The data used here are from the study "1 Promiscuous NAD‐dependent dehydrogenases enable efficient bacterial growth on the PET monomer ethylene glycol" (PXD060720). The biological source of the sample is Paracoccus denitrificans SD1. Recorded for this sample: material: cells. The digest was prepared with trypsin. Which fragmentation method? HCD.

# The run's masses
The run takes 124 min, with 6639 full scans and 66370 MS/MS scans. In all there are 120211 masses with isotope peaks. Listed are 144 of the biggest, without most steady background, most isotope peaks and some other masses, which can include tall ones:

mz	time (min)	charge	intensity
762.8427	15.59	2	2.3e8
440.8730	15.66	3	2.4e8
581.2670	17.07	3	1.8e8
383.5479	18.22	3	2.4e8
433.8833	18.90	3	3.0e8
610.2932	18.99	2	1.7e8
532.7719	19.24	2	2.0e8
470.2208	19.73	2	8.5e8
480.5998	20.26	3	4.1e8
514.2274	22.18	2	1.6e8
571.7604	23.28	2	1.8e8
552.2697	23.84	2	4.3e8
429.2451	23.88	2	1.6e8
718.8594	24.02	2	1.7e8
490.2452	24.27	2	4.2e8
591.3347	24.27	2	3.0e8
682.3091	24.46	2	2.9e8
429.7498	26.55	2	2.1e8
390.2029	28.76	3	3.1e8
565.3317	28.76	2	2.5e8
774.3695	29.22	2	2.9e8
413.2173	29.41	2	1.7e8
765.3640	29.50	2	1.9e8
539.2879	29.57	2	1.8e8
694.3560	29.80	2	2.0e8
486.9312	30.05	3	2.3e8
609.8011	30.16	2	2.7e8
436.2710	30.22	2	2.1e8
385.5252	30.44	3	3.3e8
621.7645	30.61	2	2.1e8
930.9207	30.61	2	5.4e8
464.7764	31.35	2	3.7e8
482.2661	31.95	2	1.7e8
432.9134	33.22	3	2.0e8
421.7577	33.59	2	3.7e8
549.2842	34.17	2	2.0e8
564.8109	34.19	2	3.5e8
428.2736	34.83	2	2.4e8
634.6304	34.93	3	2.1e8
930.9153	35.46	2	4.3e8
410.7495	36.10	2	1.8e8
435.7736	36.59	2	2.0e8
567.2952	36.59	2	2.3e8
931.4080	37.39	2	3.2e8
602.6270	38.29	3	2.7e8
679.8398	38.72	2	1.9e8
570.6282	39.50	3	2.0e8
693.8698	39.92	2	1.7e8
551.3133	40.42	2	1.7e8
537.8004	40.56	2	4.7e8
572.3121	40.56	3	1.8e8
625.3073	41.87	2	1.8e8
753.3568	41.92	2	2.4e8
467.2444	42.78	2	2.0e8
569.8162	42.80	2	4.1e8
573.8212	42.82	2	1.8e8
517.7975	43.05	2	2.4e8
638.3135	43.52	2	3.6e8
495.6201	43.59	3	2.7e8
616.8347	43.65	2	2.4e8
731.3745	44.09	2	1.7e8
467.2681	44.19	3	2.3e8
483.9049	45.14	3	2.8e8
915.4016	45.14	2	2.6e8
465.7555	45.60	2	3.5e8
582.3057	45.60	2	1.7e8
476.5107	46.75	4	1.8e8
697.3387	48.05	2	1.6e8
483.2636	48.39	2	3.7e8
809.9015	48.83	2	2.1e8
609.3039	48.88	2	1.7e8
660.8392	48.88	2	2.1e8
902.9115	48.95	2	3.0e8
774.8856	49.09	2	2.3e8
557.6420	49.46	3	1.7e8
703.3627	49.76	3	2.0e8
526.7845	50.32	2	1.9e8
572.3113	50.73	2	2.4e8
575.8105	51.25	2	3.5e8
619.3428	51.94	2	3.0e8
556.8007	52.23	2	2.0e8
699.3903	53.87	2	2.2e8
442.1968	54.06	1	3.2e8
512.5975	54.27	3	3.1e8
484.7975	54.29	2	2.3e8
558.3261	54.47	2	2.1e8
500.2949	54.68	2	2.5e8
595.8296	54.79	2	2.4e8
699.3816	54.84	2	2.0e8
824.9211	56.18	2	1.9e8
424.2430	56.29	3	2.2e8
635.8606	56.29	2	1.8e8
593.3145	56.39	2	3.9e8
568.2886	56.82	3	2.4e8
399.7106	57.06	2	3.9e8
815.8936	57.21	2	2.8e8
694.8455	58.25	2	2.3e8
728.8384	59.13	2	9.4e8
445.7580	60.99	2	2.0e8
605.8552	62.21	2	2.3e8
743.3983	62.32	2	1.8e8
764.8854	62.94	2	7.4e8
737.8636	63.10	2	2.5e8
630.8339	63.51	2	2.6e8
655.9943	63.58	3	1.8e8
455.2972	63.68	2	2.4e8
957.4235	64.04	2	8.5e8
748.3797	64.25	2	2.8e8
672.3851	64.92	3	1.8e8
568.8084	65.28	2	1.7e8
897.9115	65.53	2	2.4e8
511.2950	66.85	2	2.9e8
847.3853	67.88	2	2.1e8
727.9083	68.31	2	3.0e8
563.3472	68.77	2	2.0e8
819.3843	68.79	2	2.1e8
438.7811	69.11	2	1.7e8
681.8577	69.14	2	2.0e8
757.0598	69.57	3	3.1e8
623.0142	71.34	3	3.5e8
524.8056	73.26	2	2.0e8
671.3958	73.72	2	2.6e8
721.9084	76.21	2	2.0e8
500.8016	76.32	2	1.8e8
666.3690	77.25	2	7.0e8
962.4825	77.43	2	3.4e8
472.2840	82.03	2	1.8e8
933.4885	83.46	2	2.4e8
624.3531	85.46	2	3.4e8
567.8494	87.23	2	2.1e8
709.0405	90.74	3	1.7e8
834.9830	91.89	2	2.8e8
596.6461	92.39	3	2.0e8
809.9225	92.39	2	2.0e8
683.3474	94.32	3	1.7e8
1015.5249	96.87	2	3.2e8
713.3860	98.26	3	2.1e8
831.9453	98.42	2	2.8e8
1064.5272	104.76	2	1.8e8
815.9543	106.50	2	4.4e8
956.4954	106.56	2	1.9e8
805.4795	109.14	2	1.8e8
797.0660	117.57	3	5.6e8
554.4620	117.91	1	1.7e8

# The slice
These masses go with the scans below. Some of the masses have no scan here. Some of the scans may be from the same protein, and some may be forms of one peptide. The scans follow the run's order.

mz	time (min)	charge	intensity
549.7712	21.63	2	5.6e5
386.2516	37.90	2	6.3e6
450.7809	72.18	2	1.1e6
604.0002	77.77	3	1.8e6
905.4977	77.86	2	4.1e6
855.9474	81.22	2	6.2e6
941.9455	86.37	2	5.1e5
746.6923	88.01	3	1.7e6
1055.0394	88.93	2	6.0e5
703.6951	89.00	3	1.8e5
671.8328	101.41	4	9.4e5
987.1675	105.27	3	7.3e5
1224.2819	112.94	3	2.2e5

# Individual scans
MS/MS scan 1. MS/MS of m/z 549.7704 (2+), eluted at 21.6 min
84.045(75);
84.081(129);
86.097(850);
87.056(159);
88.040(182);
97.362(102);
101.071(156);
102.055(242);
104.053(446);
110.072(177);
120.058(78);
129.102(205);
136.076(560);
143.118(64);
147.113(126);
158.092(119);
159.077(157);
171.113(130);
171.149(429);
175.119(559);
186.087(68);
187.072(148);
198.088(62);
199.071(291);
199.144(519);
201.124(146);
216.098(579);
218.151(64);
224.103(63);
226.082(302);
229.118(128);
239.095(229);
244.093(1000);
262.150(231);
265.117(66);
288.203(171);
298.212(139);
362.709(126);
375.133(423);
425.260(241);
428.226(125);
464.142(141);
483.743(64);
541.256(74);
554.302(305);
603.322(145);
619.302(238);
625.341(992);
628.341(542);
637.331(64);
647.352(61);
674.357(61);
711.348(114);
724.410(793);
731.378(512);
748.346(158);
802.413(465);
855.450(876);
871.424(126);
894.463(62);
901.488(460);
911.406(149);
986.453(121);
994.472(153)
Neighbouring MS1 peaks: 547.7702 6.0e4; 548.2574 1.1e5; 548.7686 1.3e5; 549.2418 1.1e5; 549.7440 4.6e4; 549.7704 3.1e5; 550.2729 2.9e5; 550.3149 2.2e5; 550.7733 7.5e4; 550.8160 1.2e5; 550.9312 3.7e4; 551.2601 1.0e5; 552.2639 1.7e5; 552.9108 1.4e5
Proposed peptide: NEMVAEHLR [99%]
Fragment annotation:
m/z 84.045: imm E-H2O
m/z 86.097: imm L/I
m/z 87.056: a1
m/z 102.055: imm E
m/z 104.053: imm M
m/z 110.072: imm H
m/z 143.118: int(VA-CO)
m/z 158.092: y1-NH3
m/z 171.113: int(VA)
m/z 175.119: y1
m/z 216.098: a2
m/z 226.082: b2-H2O
m/z 244.093: b2
m/z 288.203: y2
m/z 362.709: y6^2
m/z 375.133: b3
m/z 425.260: y3
m/z 428.226: y7^2
m/z 483.743: y8-H2O^2
m/z 541.256: parent-NH3^2
m/z 554.302: y4
m/z 625.341: y5
m/z 724.410: y6
m/z 855.450: y7
Probable second peptide in the scan: VVVAGATGNVGR (2+), giving b2 199.144, b3 298.212, y6 603.322, y7 674.357, y8 731.378, y9 802.413, y10 901.488

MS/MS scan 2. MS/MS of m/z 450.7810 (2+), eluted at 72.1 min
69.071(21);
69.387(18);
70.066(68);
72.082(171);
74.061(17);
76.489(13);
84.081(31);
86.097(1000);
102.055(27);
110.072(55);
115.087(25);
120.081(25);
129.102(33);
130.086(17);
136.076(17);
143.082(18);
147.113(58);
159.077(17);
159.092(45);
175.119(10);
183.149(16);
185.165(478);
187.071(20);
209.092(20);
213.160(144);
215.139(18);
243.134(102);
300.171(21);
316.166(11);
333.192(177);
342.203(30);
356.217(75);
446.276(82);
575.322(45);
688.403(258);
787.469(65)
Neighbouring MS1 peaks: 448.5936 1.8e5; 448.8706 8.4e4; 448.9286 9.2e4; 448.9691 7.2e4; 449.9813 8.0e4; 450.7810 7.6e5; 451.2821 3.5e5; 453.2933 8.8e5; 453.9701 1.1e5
Proposed peptide: IVLEIWK [99%]
Fragment annotation:
m/z 72.082: imm V
m/z 84.081: imm K-NH3
m/z 86.097: imm L/I
m/z 102.055: imm E
m/z 129.102: y1-H2O
m/z 130.086: y1-NH3
m/z 147.113: y1
m/z 159.092: imm W
m/z 185.165: a2
m/z 213.160: b2
m/z 215.139: int(LE-CO)
m/z 243.134: int(LE)
m/z 300.171: int(IW)
m/z 316.166: y2-NH3
m/z 333.192: y2
m/z 342.203: int(VLE)
m/z 356.217: int(LEI)
m/z 446.276: y3
m/z 575.322: y4
m/z 688.403: y5
m/z 787.469: y6

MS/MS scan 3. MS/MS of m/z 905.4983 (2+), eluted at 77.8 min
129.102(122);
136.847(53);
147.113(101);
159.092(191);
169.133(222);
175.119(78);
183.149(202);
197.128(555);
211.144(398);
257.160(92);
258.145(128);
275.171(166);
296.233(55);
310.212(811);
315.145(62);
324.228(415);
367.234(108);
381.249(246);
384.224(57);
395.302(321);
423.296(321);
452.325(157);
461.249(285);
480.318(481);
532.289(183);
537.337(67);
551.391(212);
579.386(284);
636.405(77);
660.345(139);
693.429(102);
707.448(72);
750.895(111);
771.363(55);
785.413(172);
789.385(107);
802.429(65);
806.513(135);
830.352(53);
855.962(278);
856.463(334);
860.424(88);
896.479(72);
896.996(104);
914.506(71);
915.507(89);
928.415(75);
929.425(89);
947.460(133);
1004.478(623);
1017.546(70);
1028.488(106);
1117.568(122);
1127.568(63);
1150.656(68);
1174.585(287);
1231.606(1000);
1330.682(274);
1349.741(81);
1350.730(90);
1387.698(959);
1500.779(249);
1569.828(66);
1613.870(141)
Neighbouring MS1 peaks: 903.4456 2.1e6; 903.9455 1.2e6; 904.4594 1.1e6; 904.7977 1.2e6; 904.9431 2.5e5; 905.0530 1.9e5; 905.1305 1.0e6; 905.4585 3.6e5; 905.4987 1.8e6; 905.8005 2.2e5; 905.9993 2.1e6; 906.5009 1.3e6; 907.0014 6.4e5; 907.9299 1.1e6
Proposed peptide: VPLIGVGGIGSAEQAWQK [99%]
Fragment annotation:
m/z 129.102: y1-H2O
m/z 147.113: y1
m/z 159.092: imm W
m/z 169.133: a2
m/z 183.149: int(PL-CO)
m/z 197.128: b2
m/z 211.144: int(PL)
m/z 257.160: y2-H2O
m/z 258.145: y2-NH3
m/z 275.171: y2
m/z 310.212: b3
m/z 315.145: int(WQ)
m/z 324.228: int(PLI)
m/z 381.249: int(PLIG)
m/z 395.302: a4
m/z 423.296: b4
m/z 452.325: a5
m/z 461.249: y3
m/z 480.318: b5
m/z 532.289: y4
m/z 537.337: int(PLIGVG)
m/z 551.391: a6
m/z 579.386: b6
m/z 636.405: b7
m/z 660.345: y5
m/z 693.429: b8
m/z 750.895: y15^2
m/z 789.385: y6
m/z 806.513: b9
m/z 855.962: y17^2
m/z 856.463: y17^2 13C
m/z 860.424: y7
m/z 947.460: y8
m/z 1004.478: y9
m/z 1117.568: y10
m/z 1150.656: b13
m/z 1174.585: y11
m/z 1231.606: y12
m/z 1330.682: y13
m/z 1349.741: b15
m/z 1387.698: y14
m/z 1500.779: y15
m/z 1613.870: y16

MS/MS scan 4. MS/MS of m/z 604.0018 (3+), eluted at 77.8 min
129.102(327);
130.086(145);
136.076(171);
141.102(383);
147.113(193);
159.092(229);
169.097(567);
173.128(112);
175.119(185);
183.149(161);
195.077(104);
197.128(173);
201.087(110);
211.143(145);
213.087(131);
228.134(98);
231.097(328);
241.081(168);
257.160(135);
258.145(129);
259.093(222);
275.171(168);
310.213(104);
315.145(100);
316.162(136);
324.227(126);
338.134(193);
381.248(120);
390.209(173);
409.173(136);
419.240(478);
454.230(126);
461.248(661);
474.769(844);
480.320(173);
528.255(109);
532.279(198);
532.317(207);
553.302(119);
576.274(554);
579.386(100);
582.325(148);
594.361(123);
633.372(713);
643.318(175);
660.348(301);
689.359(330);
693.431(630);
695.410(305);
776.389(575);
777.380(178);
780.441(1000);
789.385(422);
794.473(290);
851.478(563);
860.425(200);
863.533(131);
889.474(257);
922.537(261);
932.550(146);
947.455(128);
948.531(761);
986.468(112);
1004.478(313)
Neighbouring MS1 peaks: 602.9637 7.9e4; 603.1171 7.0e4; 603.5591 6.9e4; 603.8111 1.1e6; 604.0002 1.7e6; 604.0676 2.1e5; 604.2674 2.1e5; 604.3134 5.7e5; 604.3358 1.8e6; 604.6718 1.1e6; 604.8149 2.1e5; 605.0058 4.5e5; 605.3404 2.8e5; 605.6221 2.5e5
Same neutral mass as scan 3, at another charge and at about the same time. Recurring here: scan 3's y1, y2, y3, y5, y6, y7, y8 and y9.
Proposed peptide: VPLIGVGGIGSAEQAWQK [99%]
Fragment annotation:
m/z 129.102: y1-H2O
m/z 130.086: y1-NH3
m/z 147.113: y1
m/z 159.092: imm W
m/z 197.128: b2
m/z 228.134: int(GGI)
m/z 257.160: y2-H2O
m/z 258.145: y2-NH3
m/z 275.171: y2
m/z 310.213: b3
m/z 324.227: int(PLI)
m/z 381.248: int(PLIG)
m/z 461.248: y3
m/z 480.320: b5
m/z 579.386: b6
m/z 643.318: y5-NH3
m/z 660.348: y5
m/z 693.431: b8
m/z 789.385: y6
m/z 860.425: y7
m/z 863.533: b10
m/z 932.550: b11-H2O
m/z 947.455: y8
m/z 986.468: y9-H2O
m/z 1004.478: y9
Probable second peptide in the scan: KLPDGALVQLSLDAASGR (3+), giving y1 175.119, y4 390.209, y6 576.274, b6 582.325, y7 689.359, b7 695.410, y8 776.389, b8 794.473, y9 889.474, b9 922.537

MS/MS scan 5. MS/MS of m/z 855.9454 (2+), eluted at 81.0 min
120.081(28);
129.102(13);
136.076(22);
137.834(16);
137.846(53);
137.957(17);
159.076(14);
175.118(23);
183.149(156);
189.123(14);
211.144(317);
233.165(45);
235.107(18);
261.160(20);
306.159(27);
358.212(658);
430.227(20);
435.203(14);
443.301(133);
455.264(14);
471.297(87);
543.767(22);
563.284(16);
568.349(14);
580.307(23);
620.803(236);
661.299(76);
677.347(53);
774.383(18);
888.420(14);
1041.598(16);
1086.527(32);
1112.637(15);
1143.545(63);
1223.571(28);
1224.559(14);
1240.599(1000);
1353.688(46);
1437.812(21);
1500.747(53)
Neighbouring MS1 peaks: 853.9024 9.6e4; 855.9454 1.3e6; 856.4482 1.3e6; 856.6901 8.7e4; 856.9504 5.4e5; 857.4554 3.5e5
Proposed peptide: unknown

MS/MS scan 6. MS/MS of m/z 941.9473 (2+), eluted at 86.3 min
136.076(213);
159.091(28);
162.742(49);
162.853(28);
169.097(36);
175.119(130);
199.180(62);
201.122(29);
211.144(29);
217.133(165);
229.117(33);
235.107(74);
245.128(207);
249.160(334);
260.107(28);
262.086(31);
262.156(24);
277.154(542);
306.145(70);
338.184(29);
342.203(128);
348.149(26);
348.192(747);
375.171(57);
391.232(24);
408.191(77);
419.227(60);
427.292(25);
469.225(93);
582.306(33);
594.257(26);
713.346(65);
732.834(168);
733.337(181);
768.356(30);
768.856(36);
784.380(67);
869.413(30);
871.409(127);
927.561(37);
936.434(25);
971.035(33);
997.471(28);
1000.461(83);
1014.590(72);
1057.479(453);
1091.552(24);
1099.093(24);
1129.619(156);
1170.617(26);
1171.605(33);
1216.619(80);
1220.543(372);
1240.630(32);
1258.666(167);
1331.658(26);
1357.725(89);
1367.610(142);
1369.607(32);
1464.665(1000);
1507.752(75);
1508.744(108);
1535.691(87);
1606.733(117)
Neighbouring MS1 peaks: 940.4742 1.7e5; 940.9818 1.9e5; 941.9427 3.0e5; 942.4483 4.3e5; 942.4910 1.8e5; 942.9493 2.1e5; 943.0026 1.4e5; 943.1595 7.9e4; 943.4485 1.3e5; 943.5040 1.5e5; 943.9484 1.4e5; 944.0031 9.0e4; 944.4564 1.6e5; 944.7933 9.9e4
Proposed peptide: LYAAPFYGESAMIMYR [99%]
Fragment annotation:
m/z 136.076: imm Y
m/z 169.097: int(AP)
m/z 175.119: y1
m/z 217.133: int(PF-CO)
m/z 235.107: int(YA)
m/z 245.128: int(PF)
m/z 249.160: a2
m/z 277.154: b2
m/z 306.145: int(YAA)
m/z 338.184: y2
m/z 348.192: b3
m/z 391.232: a4
m/z 408.191: int(PFY)
m/z 419.227: b4
m/z 469.225: y3
m/z 582.306: y4
m/z 594.257: int(PFYGE)
m/z 713.346: y5
m/z 732.834: y12^2
m/z 733.337: y12^2 13C
m/z 768.356: y13^2
m/z 768.856: y13^2 13C
m/z 784.380: y6
m/z 871.409: y7
m/z 1000.461: y8
m/z 1057.479: y9
m/z 1220.543: y10
m/z 1367.610: y11
m/z 1464.665: y12
m/z 1535.691: y13
m/z 1606.733: y14

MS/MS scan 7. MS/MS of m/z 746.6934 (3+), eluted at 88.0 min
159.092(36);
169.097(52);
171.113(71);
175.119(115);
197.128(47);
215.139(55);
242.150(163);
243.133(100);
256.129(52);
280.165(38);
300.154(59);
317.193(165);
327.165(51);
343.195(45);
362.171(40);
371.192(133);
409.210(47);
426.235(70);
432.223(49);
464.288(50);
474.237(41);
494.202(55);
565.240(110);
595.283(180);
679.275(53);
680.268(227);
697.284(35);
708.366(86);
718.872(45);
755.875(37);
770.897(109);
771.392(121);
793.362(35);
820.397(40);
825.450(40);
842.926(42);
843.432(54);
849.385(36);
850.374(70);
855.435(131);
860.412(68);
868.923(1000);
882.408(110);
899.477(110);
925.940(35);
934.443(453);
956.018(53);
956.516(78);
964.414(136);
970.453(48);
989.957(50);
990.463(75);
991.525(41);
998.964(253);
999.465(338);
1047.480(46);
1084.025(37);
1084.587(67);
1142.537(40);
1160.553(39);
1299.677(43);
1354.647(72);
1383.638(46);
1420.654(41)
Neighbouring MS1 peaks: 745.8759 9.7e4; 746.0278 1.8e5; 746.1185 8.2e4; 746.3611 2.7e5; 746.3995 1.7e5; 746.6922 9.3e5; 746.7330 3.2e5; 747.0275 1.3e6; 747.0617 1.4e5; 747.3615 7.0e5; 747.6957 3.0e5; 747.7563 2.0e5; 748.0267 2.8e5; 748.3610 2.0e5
Proposed peptide: AGLEMPERPTWDFIYDAAR [99%]
Fragment annotation:
m/z 159.092: imm W
m/z 171.113: int(GL)
m/z 175.119: y1
m/z 215.139: int(LE-CO)
m/z 242.150: b3
m/z 243.133: int(LE)
m/z 300.154: int(GLE)
m/z 317.193: y3
m/z 343.195: a4
m/z 371.192: b4
m/z 432.223: y4
m/z 595.283: y5
m/z 708.366: y6
m/z 755.875: y12^2
m/z 820.397: y13^2
m/z 855.435: y7
m/z 860.412: y14-NH3^2
m/z 868.923: y14^2
m/z 934.443: y15^2
m/z 989.957: y16-H2O^2
m/z 990.463: y16-H2O^2 13C
m/z 998.964: y16^2
m/z 999.465: y16^2 13C
m/z 1084.025: y18^2
m/z 1354.647: y11
m/z 1383.638: b12

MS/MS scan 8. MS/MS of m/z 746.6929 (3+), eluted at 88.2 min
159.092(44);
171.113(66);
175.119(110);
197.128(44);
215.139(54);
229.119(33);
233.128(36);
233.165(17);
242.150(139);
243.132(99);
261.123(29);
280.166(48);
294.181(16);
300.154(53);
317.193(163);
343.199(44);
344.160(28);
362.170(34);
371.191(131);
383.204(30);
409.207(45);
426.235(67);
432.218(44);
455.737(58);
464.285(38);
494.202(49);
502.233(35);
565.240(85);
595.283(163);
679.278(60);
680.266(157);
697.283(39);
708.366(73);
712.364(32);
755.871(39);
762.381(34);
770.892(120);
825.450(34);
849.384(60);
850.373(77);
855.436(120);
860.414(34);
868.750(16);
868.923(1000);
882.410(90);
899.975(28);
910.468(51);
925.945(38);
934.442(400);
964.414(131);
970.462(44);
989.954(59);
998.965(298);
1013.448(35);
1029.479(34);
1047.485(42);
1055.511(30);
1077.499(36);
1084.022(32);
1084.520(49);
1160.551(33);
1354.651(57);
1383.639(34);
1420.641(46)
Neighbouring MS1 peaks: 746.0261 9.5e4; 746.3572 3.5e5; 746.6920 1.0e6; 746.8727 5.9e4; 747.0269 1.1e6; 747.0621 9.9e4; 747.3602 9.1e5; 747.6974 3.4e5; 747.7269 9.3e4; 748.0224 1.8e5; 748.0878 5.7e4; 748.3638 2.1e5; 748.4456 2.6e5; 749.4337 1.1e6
The same precursor as scan 7 and at about the same time. Shared peaks include scan 7's y6, y7, y11, y12^2, y14^2, y15^2, y16^2 and y18^2.
Proposed peptide: AGLEMPERPTWDFIYDAAR [99%]
Fragment annotation:
m/z 159.092: imm W
m/z 171.113: int(GL)
m/z 175.119: y1
m/z 215.139: int(LE-CO)
m/z 242.150: b3
m/z 243.132: int(LE)
m/z 300.154: int(GLE)
m/z 317.193: y3
m/z 343.199: a4
m/z 371.191: b4
m/z 383.204: int(PER)
m/z 432.218: y4
m/z 502.233: b5
m/z 595.283: y5
m/z 708.366: y6
m/z 755.871: y12^2
m/z 855.436: y7
m/z 860.414: y14-NH3^2
m/z 868.923: y14^2
m/z 934.442: y15^2
m/z 970.462: y8
m/z 989.954: y16-H2O^2
m/z 998.965: y16^2
m/z 1055.511: y17^2
m/z 1084.022: y18^2
m/z 1084.520: y18^2 13C
m/z 1354.651: y11
m/z 1383.639: b12

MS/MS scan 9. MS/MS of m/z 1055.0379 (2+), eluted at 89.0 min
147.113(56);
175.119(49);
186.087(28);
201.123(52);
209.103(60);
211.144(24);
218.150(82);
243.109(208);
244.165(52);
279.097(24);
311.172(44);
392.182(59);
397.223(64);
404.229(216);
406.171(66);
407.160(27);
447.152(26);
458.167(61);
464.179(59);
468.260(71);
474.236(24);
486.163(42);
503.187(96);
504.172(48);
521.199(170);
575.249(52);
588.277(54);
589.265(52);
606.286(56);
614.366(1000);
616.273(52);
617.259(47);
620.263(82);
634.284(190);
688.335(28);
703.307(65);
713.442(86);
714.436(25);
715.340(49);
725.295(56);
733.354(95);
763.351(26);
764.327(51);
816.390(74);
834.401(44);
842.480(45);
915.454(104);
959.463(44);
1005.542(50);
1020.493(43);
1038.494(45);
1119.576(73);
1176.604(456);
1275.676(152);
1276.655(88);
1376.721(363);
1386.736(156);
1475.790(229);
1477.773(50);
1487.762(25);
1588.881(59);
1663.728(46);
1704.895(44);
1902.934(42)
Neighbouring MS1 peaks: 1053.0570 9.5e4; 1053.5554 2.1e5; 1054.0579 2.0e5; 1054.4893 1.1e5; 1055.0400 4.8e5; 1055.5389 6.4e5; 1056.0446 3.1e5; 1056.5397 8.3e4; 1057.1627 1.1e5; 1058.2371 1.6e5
Proposed peptide: GGQYDIVTVGNYEVPIWAK [99%]
Fragment annotation:
m/z 147.113: y1
m/z 186.087: int(GQ)
m/z 201.123: y2-NH3
m/z 211.144: int(PI)
m/z 218.150: y2
m/z 243.109: b3
m/z 279.097: int(YD)
m/z 392.182: int(YDI)
m/z 397.223: int(PIW)
m/z 404.229: y3
m/z 406.171: b4
m/z 407.160: int(QYD)
m/z 464.179: int(GQYD)
m/z 468.260: int(PIWA)
m/z 503.187: b5-H2O
m/z 504.172: b5-NH3
m/z 521.199: b5
m/z 606.286: a6
m/z 614.366: y5
m/z 616.273: b6-H2O
m/z 617.259: b6-NH3
m/z 634.284: b6
m/z 713.442: y6
m/z 715.340: b7-H2O
m/z 733.354: b7
m/z 816.390: b8-H2O
m/z 834.401: b8
m/z 842.480: y7
m/z 915.454: b9-H2O
m/z 1005.542: y8
m/z 1119.576: y9
m/z 1176.604: y10
m/z 1275.676: y11
m/z 1376.721: y12
m/z 1475.790: y13
m/z 1588.881: y14

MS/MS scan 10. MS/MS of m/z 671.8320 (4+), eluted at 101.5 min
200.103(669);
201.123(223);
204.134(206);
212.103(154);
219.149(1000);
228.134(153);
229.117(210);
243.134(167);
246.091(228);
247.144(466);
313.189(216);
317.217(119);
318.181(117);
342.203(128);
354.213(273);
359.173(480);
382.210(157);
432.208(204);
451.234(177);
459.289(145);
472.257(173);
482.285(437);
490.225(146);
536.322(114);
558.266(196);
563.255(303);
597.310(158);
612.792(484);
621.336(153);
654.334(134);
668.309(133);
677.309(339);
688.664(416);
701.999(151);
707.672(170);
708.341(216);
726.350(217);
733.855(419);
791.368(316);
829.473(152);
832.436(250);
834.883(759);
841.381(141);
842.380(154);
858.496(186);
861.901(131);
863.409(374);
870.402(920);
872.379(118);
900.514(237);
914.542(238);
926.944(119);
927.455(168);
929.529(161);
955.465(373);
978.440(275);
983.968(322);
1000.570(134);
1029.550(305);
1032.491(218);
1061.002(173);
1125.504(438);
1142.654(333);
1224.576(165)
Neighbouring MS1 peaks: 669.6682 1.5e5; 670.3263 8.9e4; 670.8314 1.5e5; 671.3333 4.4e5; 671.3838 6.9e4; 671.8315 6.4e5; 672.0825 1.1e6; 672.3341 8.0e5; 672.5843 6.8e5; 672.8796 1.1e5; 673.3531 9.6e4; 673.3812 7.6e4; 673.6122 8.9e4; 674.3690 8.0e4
Proposed peptide: FVFGIGPGGLASDLEVFDHEDHAVR [99%]
Fragment annotation:
m/z 201.123: int(DL-CO)
m/z 212.103: int(GPG)
m/z 219.149: a2
m/z 228.134: int(GIG)
m/z 229.117: int(DL)
m/z 243.134: int(LE)
m/z 247.144: b2
m/z 318.181: int(FGI)
m/z 342.203: int(LEV)
m/z 432.208: y7^2
m/z 451.234: b4
m/z 482.285: y4
m/z 563.255: y9^2
m/z 597.310: y5
m/z 612.792: y10^2
m/z 621.336: b6
m/z 668.309: y11-H2O^2
m/z 677.309: y11^2
m/z 688.664: y19^3
m/z 707.672: y20^3
m/z 708.341: y6-H2O
m/z 726.350: y6
m/z 733.855: y12^2
m/z 791.368: y13^2
m/z 832.436: b9
m/z 834.883: y14^2
m/z 863.409: y7
m/z 870.402: y15^2
m/z 926.944: y16^2
m/z 955.465: y17^2
m/z 978.440: y8
m/z 983.968: y18^2
m/z 1032.491: y19^2
m/z 1061.002: y20^2
m/z 1125.504: y9
m/z 1224.576: y10

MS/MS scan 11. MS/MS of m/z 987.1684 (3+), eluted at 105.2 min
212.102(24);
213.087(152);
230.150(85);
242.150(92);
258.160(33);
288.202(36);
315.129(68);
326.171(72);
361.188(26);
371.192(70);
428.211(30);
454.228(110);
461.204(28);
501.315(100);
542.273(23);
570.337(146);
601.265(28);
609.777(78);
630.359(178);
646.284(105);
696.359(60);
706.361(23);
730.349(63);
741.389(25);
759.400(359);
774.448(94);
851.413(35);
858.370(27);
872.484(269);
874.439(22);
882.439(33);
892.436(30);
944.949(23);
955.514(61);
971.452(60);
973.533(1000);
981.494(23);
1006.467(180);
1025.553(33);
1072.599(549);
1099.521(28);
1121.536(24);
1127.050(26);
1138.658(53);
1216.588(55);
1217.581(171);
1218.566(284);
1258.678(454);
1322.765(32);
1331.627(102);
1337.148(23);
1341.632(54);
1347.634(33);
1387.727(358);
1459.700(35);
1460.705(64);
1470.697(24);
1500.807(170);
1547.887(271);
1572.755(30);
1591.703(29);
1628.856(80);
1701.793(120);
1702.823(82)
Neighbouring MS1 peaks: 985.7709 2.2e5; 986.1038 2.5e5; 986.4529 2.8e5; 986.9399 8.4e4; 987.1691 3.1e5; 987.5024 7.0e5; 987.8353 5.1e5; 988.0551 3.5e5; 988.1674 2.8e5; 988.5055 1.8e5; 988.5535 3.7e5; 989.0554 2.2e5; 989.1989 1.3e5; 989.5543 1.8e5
Proposed peptide: MTKPFTDANPDIQLEWVTLEENVLR [99%]
Fragment annotation:
m/z 212.102: int(NP)
m/z 213.087: int(PD)
m/z 230.150: int(TK)
m/z 242.150: int(IQ)
m/z 288.202: y2
m/z 326.171: int(PDI)
m/z 361.188: b3
m/z 371.192: int(QLE)
m/z 454.228: int(PDIQ)
m/z 461.204: int(PFTD)
m/z 501.315: y4
m/z 601.265: b11-NH3^2
m/z 609.777: b11^2
m/z 630.359: y5
m/z 646.284: int(PFTDAN)
m/z 696.359: int(PDIQLE)
m/z 706.361: b6
m/z 730.349: b13^2
m/z 741.389: y6-H2O
m/z 759.400: y6
m/z 851.413: b15^2
m/z 872.484: y7
m/z 892.436: b8
m/z 955.514: y8-H2O
m/z 973.533: y8
m/z 981.494: parent-NH3^3
m/z 1006.467: b9
m/z 1072.599: y9
m/z 1258.678: y10
m/z 1331.627: b12
m/z 1387.727: y11
m/z 1459.700: b13
m/z 1500.807: y12
m/z 1572.755: b14
m/z 1628.856: y13

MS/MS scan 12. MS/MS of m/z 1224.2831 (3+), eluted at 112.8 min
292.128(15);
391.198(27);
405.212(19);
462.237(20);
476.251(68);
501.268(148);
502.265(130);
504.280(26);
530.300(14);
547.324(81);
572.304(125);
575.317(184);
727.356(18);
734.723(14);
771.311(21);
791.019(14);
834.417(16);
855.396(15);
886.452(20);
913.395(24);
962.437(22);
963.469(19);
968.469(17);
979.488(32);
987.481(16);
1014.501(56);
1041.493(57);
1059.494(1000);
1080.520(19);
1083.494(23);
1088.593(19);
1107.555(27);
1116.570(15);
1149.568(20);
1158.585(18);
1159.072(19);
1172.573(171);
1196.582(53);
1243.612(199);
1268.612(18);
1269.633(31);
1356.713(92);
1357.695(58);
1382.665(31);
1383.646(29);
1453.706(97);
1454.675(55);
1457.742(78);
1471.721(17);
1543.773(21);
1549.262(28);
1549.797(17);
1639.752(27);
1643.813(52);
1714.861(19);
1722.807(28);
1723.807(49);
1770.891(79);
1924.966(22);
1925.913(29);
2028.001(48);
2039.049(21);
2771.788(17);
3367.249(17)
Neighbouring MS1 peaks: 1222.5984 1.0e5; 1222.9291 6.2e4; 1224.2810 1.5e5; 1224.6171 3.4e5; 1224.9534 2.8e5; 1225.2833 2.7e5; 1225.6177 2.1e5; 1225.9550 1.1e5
Proposed peptide: VGYALAPEGEKPQMWLWAWTLAIPSSTDAPDAAK [90%]
Fragment annotation:
m/z 292.128: int(GYA)
m/z 391.198: b4
m/z 405.212: int(GYAL)
m/z 501.268: y5
m/z 504.280: b5
m/z 547.324: a6
m/z 572.304: y6
m/z 575.317: b6
m/z 727.356: b14-H2O^2
m/z 962.437: y10
m/z 987.481: b10
m/z 1014.501: b18^2
m/z 1041.493: y11-H2O
m/z 1059.494: y11
m/z 1107.555: b19^2
m/z 1149.568: b20-NH3^2
m/z 1172.573: y12
m/z 1243.612: y13
m/z 1269.633: y23-H2O^2
m/z 1356.713: y14
m/z 1453.706: b14-H2O
m/z 1454.675: b14-NH3
m/z 1457.742: y15
m/z 1471.721: b14
m/z 1643.813: y16
m/z 1714.861: y17
m/z 1770.891: b16
m/z 2028.001: b18

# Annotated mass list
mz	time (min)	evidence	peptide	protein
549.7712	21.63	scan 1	NEMVAEHLR	Luciferase family protein (A1AYJ0)
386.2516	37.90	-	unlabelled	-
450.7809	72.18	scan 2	IVLEIWK	Luciferase family protein (A1AYJ0)
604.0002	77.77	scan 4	VPLIGVGGIGSAEQAWQK	Dihydroorotate dehydrogenase (quinone) (A1B624)
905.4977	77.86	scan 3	VPLIGVGGIGSAEQAWQK	Dihydroorotate dehydrogenase (quinone) (A1B624)
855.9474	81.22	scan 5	unlabelled	-
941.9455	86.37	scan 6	LYAAPFYGESAMIMYR	Mannitol-binding protein / sorbitol-binding protein (A1B9Q1)
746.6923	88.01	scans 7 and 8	AGLEMPERPTWDFIYDAAR	Mannitol-binding protein / sorbitol-binding protein (A1B9Q1)
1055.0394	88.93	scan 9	GGQYDIVTVGNYEVPIWAK	Mannitol-binding protein / sorbitol-binding protein (A1B9Q1)
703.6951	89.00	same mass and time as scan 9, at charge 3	GGQYDIVTVGNYEVPIWAK	Mannitol-binding protein / sorbitol-binding protein (A1B9Q1)
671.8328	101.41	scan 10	FVFGIGPGGLASDLEVFDHEDHAVR	Luciferase family protein (A1AYJ0)
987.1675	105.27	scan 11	MTKPFTDANPDIQLEWVTLEENVLR	Mannitol-binding protein / sorbitol-binding protein (A1B9Q1)
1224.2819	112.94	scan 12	VGYALAPEGEKPQMWLWAWTLAIPSSTDAPDAAK	Mannitol-binding protein / sorbitol-binding protein (A1B9Q1)

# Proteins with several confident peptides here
- Scans 1, 2 and 10: 3 peptides of Luciferase family protein (Pden_0220, A1AYJ0). These scans cover residues 102-142 of its 360 residues.
- Scans 6, 7, 8, 9, 11 and 12: 5 peptides of Mannitol-binding protein / sorbitol-binding protein (Pden_4181, A1B9Q1). These scans cover residues 42-66, 77-95, 128-143, 150-168 and 281-314 of its 435 residues.